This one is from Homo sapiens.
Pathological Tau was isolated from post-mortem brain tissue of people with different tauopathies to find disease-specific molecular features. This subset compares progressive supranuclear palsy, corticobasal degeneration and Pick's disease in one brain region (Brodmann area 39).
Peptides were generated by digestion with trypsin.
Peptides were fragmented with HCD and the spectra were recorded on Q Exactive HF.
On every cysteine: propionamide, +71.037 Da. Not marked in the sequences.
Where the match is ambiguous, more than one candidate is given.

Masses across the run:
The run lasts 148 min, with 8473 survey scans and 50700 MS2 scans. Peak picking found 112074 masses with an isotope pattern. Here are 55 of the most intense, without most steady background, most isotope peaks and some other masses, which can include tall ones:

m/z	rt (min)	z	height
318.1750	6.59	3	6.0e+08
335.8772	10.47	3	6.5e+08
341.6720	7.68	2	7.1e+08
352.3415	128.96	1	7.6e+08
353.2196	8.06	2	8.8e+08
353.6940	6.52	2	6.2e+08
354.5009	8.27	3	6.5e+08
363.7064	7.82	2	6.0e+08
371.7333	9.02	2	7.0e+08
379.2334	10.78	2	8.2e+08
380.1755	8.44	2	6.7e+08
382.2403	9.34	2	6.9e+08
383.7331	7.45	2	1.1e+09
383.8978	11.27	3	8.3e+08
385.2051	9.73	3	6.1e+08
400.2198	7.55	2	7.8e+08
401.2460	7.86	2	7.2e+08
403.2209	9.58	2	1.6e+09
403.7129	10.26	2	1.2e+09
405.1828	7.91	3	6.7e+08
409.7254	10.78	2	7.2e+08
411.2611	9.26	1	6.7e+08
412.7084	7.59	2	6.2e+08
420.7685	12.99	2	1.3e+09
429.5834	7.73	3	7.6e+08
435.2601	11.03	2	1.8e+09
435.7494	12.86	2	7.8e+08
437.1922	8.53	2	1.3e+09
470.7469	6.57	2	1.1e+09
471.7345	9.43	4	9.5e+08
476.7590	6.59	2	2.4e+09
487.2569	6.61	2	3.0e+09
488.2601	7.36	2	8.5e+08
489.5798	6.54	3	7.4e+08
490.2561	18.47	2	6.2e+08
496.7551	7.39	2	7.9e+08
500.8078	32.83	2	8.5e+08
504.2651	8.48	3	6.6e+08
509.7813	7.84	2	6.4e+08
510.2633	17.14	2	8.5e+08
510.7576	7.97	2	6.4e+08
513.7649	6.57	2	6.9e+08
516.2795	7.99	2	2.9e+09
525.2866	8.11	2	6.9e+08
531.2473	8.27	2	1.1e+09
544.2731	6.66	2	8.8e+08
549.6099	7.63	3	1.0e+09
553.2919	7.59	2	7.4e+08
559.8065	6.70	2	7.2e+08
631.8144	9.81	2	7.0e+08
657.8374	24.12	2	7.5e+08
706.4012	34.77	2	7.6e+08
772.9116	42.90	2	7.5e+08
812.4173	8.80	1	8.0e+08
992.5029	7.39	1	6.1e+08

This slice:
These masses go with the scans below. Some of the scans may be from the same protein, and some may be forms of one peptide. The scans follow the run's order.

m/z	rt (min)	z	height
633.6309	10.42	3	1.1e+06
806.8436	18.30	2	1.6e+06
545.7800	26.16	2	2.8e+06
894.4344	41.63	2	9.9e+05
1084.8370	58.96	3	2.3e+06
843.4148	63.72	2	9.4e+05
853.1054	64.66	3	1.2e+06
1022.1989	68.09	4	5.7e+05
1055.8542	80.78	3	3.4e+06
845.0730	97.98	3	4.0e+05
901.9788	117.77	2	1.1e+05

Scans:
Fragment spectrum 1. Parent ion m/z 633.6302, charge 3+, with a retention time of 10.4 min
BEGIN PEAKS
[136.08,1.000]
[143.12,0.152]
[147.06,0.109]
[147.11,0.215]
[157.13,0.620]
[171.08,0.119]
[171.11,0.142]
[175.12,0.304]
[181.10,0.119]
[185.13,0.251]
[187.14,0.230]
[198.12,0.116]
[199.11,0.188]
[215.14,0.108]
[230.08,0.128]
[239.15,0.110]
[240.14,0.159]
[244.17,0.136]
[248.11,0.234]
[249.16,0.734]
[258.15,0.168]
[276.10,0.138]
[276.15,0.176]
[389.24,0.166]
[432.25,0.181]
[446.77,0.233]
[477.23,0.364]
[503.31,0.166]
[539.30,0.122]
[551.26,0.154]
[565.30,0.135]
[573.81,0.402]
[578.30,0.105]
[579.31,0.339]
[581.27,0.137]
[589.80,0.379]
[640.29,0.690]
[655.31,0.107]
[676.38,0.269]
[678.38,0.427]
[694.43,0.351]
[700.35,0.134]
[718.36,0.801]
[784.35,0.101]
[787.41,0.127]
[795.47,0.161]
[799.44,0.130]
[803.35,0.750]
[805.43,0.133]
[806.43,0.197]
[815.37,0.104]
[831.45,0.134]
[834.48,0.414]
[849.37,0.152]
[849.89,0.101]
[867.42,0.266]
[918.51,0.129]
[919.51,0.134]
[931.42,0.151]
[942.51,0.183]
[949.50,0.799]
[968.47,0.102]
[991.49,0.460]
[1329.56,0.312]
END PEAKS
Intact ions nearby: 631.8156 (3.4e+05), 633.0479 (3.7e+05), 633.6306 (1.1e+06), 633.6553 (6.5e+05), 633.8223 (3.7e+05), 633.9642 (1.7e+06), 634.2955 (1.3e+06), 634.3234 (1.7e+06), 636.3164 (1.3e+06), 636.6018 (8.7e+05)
Fragment annotation:
m/z 175.12: y1 +R
m/z 477.23: y3 +CQ
m/z 640.29: y4 +Y
m/z 803.35: y5 +Y
m/z 931.42: y6 +Q
m/z 1329.56: y10
m/z 185.13: b2 +AL
m/z 968.47: b9
m/z 784.35: y12-H2O^2
m/z 849.37: y13-NH3^2
m/z 157.13: a2
m/z 136.08: Y immonium
Potential peptides: {"ALEQKPDDAQYYCQR": "99%"}

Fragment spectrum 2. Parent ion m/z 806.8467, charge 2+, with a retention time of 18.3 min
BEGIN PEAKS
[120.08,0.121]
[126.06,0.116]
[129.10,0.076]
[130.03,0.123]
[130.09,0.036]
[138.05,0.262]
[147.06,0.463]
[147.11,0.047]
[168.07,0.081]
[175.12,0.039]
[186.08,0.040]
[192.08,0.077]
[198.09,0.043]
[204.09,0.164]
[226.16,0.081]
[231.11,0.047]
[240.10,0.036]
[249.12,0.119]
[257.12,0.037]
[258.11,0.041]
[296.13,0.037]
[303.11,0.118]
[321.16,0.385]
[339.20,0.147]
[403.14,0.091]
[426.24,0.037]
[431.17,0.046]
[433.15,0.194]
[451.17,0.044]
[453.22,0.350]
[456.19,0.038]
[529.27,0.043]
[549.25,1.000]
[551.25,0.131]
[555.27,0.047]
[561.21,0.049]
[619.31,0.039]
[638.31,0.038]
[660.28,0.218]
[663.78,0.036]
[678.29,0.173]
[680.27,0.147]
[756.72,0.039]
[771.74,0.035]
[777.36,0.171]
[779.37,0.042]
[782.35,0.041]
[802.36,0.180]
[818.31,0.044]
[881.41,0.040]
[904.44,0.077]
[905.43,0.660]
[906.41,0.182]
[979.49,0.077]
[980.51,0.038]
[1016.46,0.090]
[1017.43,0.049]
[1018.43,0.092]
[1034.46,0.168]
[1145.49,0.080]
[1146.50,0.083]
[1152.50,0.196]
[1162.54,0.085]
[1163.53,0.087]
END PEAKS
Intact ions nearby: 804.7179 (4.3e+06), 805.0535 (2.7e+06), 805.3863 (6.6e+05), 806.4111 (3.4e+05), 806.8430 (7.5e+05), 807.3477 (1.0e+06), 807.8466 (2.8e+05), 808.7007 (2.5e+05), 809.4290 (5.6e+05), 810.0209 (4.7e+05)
Fragment annotation:
m/z 147.11: y1 +K
m/z 321.16: y2 +C
m/z 549.25: y4 +PM
m/z 678.29: y5 +E
m/z 777.36: y6 +V
m/z 906.41: y7 +E
m/z 1034.46: y8 +Q
m/z 129.10: y1-H2O
m/z 130.09: y1-NH3
m/z 660.28: y5-H2O
m/z 1016.46: y8-H2O
m/z 1017.43: y8-NH3
m/z 1145.49: y9-NH3
m/z 433.15: b3-H2O
m/z 561.21: b4-H2O
m/z 818.31: b6-H2O
m/z 249.12: a2
m/z 240.10: int. QE-H2O
m/z 257.12: int. QQ
m/z 258.11: int. QE
m/z 303.11: int. CQ
m/z 403.14: int. PMC
m/z 431.17: int. CQQ
m/z 120.08: F immonium
m/z 1146.50: y9-NH3 isotope
Potential peptides: {"EFCQQEVEPMCK": "99%"}

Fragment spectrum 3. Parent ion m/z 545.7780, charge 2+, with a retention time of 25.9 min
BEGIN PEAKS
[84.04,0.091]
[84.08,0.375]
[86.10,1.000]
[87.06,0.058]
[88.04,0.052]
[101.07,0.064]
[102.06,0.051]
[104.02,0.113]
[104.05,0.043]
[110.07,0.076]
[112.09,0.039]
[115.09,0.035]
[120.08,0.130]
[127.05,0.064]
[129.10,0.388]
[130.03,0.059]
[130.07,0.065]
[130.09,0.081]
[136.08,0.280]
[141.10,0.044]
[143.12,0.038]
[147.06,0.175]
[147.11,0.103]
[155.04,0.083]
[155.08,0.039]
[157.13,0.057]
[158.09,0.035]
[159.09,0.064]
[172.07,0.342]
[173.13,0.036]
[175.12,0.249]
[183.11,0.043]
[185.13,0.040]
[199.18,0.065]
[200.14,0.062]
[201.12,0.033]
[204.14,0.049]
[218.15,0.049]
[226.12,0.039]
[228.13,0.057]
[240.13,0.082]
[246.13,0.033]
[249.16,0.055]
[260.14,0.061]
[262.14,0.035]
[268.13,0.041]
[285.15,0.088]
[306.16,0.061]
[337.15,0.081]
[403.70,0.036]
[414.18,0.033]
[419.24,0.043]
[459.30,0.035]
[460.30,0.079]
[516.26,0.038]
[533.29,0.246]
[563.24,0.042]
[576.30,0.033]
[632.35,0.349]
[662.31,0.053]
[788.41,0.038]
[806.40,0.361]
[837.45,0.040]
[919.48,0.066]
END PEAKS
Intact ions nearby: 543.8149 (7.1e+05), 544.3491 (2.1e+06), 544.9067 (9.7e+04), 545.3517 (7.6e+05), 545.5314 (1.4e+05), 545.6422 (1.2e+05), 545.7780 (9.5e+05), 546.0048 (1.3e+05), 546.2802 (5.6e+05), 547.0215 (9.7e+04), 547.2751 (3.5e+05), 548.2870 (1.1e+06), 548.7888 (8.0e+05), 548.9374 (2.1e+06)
Fragment annotation:
m/z 175.12: y1 +R
m/z 306.16: y2 +M
m/z 419.24: y3 +L
m/z 533.29: y4 +N
m/z 632.35: y5 +V
m/z 806.40: y6 +C
m/z 403.70: y6^2
m/z 919.48: y7 +L
m/z 172.07: b2 +GN
m/z 285.15: b3 +L
m/z 158.09: y1-NH3
m/z 516.26: y4-NH3
m/z 155.04: b2-NH3
m/z 268.13: b3-NH3
m/z 200.14: int. NL-CO
m/z 228.13: int. NL
m/z 86.10: L/I immonium
m/z 87.06: N immonium
m/z 104.05: M immonium
m/z 112.09: R-NH3 immonium
Potential peptides: {"GNLCVNLMR": "99%"}

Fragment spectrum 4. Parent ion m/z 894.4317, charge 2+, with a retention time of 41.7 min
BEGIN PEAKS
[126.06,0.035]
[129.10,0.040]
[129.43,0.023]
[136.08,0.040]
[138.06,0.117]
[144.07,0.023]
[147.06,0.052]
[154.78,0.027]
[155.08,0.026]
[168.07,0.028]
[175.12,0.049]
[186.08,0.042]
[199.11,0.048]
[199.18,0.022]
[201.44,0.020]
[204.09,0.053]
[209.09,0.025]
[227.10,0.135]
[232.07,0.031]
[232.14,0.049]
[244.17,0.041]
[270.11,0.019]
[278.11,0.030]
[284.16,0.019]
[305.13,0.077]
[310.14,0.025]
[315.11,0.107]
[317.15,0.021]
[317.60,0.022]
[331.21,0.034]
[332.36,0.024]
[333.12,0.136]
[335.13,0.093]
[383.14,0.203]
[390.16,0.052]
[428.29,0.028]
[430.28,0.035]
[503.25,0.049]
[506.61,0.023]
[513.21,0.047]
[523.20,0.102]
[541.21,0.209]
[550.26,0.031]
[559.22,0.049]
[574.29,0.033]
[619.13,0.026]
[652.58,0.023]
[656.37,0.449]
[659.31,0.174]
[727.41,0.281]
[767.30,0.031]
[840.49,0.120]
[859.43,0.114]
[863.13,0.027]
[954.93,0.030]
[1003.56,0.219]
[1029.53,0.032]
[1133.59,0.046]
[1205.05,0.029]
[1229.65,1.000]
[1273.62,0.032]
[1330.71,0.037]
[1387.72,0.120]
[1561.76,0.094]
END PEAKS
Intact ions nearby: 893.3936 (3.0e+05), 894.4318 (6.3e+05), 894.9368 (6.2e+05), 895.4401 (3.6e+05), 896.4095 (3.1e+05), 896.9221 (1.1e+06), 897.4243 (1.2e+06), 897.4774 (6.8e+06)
Fragment annotation:
m/z 175.12: y1 +R
m/z 232.14: y2 +G
m/z 331.21: y3 +V
m/z 430.28: y4 +V
m/z 656.37: y6 +PE
m/z 727.41: y7 +A
m/z 840.49: y8 +L
m/z 1003.56: y9 +Y
m/z 1229.65: y11 +PE
m/z 1330.71: y12 +T
m/z 1387.72: y13 +G
m/z 1561.76: y14 +C
m/z 227.10: b2 +EP
m/z 559.22: b5 +CGT
m/z 209.09: b2-H2O
m/z 383.14: b3-H2O
m/z 541.21: b5-H2O
m/z 767.30: b7-H2O
m/z 199.11: a2
m/z 232.07: int. CG
m/z 315.11: int. CGT-H2O
m/z 333.12: int. CGT
m/z 390.16: int. PEY
m/z 503.25: int. PEYL
m/z 574.29: int. PEYLA
m/z 136.08: Y immonium
Potential peptides: {"EPCGTPEYLAPEVVGR": "99%"}

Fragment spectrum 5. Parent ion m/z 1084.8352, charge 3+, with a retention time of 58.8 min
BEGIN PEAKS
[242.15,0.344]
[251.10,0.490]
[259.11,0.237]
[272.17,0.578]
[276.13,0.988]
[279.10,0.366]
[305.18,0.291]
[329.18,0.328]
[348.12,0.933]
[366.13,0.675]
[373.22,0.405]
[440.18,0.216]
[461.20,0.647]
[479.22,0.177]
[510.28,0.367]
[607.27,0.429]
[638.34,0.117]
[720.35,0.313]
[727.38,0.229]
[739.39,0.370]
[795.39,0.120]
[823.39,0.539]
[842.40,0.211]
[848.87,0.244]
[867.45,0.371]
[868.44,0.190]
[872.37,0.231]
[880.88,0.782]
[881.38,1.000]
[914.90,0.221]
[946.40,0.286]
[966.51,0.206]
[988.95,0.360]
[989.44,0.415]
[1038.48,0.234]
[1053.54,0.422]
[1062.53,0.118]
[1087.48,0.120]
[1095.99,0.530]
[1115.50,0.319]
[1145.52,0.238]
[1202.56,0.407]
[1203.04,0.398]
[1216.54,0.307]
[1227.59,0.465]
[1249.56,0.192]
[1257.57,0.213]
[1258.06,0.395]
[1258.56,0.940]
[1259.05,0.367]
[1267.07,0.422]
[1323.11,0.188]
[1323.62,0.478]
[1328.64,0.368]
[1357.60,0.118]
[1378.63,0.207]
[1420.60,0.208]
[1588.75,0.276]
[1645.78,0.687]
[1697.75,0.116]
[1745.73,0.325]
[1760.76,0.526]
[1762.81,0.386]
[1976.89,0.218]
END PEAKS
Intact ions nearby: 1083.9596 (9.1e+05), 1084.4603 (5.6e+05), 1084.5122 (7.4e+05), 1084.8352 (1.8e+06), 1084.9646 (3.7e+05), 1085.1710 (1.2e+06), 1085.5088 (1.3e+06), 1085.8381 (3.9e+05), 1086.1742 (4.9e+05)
Fragment annotation:
m/z 272.17: y2 +PR
m/z 373.22: y3 +T
m/z 510.28: y4 +H
m/z 638.34: y5 +Q
m/z 739.39: y6 +T
m/z 867.45: y7 +Q
m/z 966.51: y8 +V
m/z 1053.54: y9 +S
m/z 1227.59: y10 +C
m/z 1328.64: y11 +T
m/z 1588.75: y13 +PY
m/z 1645.78: y14 +G
m/z 823.39: y14^2
m/z 1976.89: y17 +TDD
m/z 988.95: y17^2
m/z 1038.48: y18^2 +V
m/z 1095.99: y19^2 +D
m/z 1145.52: y20^2 +V
m/z 1203.04: y21^2 +N(deam)
m/z 1267.07: y22^2 +Q
m/z 1323.62: y23^2 +I
m/z 279.10: b2 +DY
m/z 366.13: b3 +S
m/z 479.22: b4 +L
m/z 607.27: b5 +Q
m/z 720.35: b6 +I
m/z 1062.53: b9 +QN(deam)V
m/z 1087.48: y19-NH3^2
m/z 1258.06: y22-H2O^2
m/z 1258.56: y22-NH3^2
m/z 1378.63: y24-H2O^2
m/z 348.12: b3-H2O
m/z 461.20: b4-H2O
m/z 946.40: b8-NH3
m/z 251.10: a2
m/z 242.15: int. LQ
m/z 329.18: int. SLQ
Potential peptides: {"DYSLQIQN(deam)VDVTDDGPYTCSVQTQHTPR": "85%", "DYSLQIQNVDVTDDGPYTCSVQTQHTPR with an M+1 precursor": "5%", "DYSLQIQ(deam)NVDVTDDGPYTCSVQTQHTPR": "5%"}

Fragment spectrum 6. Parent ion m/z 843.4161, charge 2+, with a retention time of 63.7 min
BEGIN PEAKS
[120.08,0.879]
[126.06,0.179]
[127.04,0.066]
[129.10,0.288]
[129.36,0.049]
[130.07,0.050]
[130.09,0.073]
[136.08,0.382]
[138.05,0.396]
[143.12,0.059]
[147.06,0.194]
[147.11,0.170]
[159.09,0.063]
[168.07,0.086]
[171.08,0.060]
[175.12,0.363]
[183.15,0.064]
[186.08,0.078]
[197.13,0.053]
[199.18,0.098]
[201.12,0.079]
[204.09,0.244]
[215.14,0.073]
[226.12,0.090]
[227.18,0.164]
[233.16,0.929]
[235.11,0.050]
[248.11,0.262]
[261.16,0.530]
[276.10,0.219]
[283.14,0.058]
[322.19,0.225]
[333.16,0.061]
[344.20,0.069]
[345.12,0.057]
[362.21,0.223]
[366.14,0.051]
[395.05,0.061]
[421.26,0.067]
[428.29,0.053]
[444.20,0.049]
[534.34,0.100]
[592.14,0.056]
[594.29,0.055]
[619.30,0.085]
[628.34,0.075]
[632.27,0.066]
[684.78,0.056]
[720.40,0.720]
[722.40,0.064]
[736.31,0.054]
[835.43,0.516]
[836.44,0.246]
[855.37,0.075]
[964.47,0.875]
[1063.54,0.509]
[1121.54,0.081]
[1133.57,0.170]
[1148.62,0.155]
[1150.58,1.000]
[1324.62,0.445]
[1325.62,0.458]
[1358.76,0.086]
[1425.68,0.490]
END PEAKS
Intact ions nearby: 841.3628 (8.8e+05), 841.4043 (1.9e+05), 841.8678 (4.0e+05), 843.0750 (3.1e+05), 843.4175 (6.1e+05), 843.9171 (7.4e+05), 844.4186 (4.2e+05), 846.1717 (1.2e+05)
Fragment annotation:
m/z 175.12: y1 +R
m/z 322.19: y2 +F
m/z 421.26: y3 +V
m/z 534.34: y4 +L
m/z 720.40: y6 +GE
m/z 835.43: y7 +D
m/z 964.47: y8 +E
m/z 1063.54: y9 +V
m/z 1150.58: y10 +S
m/z 1324.62: y11 +C
m/z 1425.68: y12 +T
m/z 261.16: b2 +FL
m/z 362.21: b3 +T
m/z 344.20: b3-H2O
m/z 233.16: a2
m/z 197.13: int. LT-H2O
m/z 215.14: int. LT
m/z 248.11: int. TC-CO
m/z 276.10: int. TC
m/z 120.08: F immonium
m/z 1325.62: y11 isotope
Potential peptides: {"FLTCSVEDGELVFR": "99%"}

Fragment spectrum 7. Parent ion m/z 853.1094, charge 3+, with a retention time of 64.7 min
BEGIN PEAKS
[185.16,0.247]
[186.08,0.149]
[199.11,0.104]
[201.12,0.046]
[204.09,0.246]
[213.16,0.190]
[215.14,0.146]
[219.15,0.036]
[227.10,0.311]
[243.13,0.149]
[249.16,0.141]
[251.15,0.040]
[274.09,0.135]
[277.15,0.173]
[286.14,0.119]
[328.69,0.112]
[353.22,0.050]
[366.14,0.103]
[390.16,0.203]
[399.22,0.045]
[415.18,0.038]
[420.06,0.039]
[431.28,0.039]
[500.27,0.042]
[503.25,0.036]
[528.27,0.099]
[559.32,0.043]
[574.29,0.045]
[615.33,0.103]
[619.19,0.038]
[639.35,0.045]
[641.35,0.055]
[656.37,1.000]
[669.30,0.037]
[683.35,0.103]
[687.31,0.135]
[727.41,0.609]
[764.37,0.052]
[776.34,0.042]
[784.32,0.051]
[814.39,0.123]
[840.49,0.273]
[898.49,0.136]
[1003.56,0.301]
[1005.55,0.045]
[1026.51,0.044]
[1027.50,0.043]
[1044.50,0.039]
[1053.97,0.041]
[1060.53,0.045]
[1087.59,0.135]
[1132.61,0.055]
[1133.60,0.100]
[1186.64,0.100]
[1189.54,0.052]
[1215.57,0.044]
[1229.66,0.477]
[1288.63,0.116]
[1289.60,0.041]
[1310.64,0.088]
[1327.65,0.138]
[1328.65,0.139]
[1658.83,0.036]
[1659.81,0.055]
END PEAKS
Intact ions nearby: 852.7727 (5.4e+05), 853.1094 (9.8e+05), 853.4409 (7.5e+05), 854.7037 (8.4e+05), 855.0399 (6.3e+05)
Fragment annotation:
m/z 559.32: y5
m/z 656.37: y6 +P
m/z 328.69: y6^2
m/z 727.41: y7 +A
m/z 840.49: y8 +L
m/z 1003.56: y9 +Y
m/z 1132.61: y10 +E
m/z 1229.66: y11 +P
m/z 615.33: y11^2
m/z 1658.83: y15
m/z 243.13: b2 +LE
m/z 415.18: b4 +N(deam)G
m/z 528.27: b5 +L
m/z 641.35: b6 +I
m/z 898.49: b8 +KE
m/z 1327.65: b12
m/z 639.35: y6-NH3
m/z 1310.64: b12-NH3
m/z 215.14: a2
m/z 500.27: a5
m/z 199.11: int. TP
m/z 227.10: int. EP
m/z 249.16: int. YL-CO
m/z 277.15: int. YL
m/z 286.14: int. N(deam)GL
m/z 390.16: int. PEY
m/z 399.22: int. N(deam)GLI
m/z 503.25: int. PEYL
m/z 574.29: int. PEYLA
m/z 1328.65: b12 isotope
Potential peptides: {"LEN(deam)GLIKEPCGTPEYLAPEVVGR with an M+1 precursor": "90%"}

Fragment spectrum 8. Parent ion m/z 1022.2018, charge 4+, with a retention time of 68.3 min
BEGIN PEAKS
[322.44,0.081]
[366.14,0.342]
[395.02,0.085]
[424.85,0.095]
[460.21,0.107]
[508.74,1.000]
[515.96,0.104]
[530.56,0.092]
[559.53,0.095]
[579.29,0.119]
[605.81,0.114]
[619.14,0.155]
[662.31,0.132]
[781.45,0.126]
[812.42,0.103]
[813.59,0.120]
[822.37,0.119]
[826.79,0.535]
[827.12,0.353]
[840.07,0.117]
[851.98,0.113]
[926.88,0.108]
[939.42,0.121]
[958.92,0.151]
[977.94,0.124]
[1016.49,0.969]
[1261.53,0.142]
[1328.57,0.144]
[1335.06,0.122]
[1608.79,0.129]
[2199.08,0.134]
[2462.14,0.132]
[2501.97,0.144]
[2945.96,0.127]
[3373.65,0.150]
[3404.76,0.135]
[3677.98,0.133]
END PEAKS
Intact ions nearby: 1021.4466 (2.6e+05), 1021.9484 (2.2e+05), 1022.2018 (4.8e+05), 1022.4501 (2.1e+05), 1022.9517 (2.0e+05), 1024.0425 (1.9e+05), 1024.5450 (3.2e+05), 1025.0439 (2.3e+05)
Fragment annotation:
m/z 579.29: y5
m/z 822.37: y7 +QD
m/z 460.21: y8^2 +P
m/z 1016.49: y9 +P
m/z 508.74: y9^2
m/z 1328.57: b14
Potential peptides: {"DNSGSHGSPTSGMLHGVFFSCNTEFNTGQPPQDSPYGR with an M+2 precursor": "30%", "DN(deam)SGSHGSPTSGMLHGVFFSCNTEFNTGQPPQDSPYGR with an M+1 precursor": "25%"}
Either deamidation, or the instrument picked a heavier isotope.

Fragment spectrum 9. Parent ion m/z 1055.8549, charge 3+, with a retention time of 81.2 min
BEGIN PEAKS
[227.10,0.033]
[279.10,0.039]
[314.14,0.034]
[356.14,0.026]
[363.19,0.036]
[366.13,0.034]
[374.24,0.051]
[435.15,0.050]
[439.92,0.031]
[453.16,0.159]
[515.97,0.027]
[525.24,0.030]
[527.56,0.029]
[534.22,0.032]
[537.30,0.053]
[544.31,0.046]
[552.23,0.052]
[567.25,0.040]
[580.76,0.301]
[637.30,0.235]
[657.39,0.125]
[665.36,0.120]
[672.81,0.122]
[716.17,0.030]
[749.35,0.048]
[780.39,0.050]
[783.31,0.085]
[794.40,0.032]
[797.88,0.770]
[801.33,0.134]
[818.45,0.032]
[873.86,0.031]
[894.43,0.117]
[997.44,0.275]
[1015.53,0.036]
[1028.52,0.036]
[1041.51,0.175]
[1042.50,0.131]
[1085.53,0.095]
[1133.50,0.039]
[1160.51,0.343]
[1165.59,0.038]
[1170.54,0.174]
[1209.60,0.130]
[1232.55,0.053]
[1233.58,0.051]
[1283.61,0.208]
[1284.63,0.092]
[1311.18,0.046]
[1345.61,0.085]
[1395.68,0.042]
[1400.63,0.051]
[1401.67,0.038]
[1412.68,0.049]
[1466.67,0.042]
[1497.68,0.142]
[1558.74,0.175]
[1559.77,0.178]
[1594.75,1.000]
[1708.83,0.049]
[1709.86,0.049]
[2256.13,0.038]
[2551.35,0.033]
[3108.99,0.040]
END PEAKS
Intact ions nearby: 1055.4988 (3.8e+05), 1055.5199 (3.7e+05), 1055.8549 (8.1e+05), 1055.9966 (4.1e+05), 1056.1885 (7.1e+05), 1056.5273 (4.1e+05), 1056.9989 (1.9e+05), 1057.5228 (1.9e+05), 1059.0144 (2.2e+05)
Fragment annotation:
m/z 374.24: y3 +NIK
m/z 537.30: y4 +Y
m/z 665.36: y6 +GA
m/z 780.39: y7 +D
m/z 894.43: y8 +N
m/z 1041.51: y9 +F
m/z 1170.54: y10 +E
m/z 1283.61: y11 +L
m/z 1558.74: y13 +FQ
Potential peptides: {"KVTGTLDANRSSYDVFQLEFNDGAYNIK": "90%"}
Probable co-eluting peptide: SPEEGAETPVYLALLPPDAEGPHGQFVSEK, 3+, precursor 1055.52. Ions: b3 314.14, y3 363.19, y7 794.40, b10 997.44, y9 1028.52, y10 1085.53, b11 1160.51, y15 1594.75

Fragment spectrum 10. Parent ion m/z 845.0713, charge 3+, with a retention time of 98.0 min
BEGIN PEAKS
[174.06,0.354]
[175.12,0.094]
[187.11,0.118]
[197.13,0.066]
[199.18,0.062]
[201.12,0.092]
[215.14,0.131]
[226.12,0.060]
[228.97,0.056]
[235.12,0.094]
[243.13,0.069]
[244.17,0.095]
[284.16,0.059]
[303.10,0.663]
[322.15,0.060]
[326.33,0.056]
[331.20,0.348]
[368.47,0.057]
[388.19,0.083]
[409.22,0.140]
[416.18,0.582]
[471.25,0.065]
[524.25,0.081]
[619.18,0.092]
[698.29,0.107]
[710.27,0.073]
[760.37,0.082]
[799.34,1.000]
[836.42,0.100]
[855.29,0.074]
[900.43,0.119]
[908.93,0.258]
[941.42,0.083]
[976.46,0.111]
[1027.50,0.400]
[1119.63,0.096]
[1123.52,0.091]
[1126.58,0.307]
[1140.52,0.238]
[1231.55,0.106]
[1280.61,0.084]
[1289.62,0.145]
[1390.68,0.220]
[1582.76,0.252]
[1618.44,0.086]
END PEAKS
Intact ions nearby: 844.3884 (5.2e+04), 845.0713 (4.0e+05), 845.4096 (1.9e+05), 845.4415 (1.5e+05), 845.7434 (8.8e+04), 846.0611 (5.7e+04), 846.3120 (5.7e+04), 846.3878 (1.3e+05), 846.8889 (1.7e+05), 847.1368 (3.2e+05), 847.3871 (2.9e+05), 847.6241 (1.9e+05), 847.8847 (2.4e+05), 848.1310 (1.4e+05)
Fragment annotation:
m/z 175.12: y1 +R
m/z 409.22: y3 +SF
m/z 524.25: y4 +D
m/z 698.29: y5 +C
m/z 799.34: y6 +T
m/z 1140.52: y9 +NNI
m/z 1582.76: y13
m/z 908.93: y15^2 +PH
m/z 174.06: b1 +(ac)-M
m/z 303.10: b2 +E
m/z 416.18: b3 +L
m/z 1280.61: b11
m/z 900.43: y15-NH3^2
m/z 388.19: a3
m/z 197.13: int. IT-H2O
m/z 201.12: int. LS
m/z 215.14: int. IT
m/z 235.12: int. PH
m/z 243.13: int. EL
m/z 322.15: int. PHS
Potential peptides: {"(ac)-MELLSTPHSIEINNITCDSFR": "99%"}

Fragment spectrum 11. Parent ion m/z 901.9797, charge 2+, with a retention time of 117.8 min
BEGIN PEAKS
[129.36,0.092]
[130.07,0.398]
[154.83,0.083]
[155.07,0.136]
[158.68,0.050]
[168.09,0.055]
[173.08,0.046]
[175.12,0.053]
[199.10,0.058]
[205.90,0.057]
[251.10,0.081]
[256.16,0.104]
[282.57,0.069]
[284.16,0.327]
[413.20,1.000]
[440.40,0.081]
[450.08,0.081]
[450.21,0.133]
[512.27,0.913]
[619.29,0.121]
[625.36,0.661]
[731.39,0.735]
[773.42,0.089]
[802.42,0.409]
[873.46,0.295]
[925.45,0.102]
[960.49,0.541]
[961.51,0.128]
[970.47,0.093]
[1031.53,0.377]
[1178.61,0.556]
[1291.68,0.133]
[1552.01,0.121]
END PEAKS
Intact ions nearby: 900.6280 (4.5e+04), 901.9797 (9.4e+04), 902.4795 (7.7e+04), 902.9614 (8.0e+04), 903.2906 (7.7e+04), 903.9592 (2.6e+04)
Fragment annotation:
m/z 175.12: y1 +R
m/z 450.21: y3 +TC
m/z 731.39: y6 +PAI
m/z 802.42: y7 +A
m/z 873.46: y8 +A
m/z 960.49: y9 +S
m/z 1031.53: y10 +A
m/z 1178.61: y11 +F
m/z 1291.68: y12 +L
m/z 284.16: b3 +(ac)-AGL
m/z 413.20: b4 +E
m/z 512.27: b5 +V
m/z 625.36: b6 +L
m/z 256.16: a3
Potential peptides: {"(ac)-AGLEVLFASAAPAITCR": "99%"}

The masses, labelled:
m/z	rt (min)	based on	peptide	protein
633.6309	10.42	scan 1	ALEQKPDDAQYYCQR	SUGT1
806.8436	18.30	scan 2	EFCQQEVEPMCK	OTUB1
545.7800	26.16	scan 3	GNLCVNLMR	C1QB
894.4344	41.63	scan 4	EPCGTPEYLAPEVVGR	CAMKV
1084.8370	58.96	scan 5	DYSLQIQN(deam)VDVTDDGPYTCSVQTQHTPR (modification uncertain)	NEGR1
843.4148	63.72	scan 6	FLTCSVEDGELVFR	PHYHIP
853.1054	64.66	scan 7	LEN(deam)GLIKEPCGTPEYLAPEVVGR with an M+1 precursor	CAMKV
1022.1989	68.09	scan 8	DNSGSHGSPTSGMLHGVFFSCNTEFNTGQPPQDSPYGR with an M+2 precursor (only a guess)	PHYHIP, if the peptide is right
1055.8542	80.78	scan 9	KVTGTLDANRSSYDVFQLEFNDGAYNIK	FSCN1
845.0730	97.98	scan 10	(ac)-MELLSTPHSIEINNITCDSFR	PHYHIP
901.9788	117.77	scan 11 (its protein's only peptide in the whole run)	(ac)-AGLEVLFASAAPAITCR	PSMF1 (rests on one peptide)

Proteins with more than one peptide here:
- Scans 4 and 7: 2 peptides of CaM kinase-like vesicle-associated protein (CAMKV, Q8NCB2). These scans cover residues 172-194 of its 501 residues.
- Scans 6 and 10: 2 peptides of Phytanoyl-CoA hydroxylase-interacting protein (PHYHIP, Q92561). These scans cover residues 1-21 and 264-277 of its 330 residues. Scan 8 may belong here too.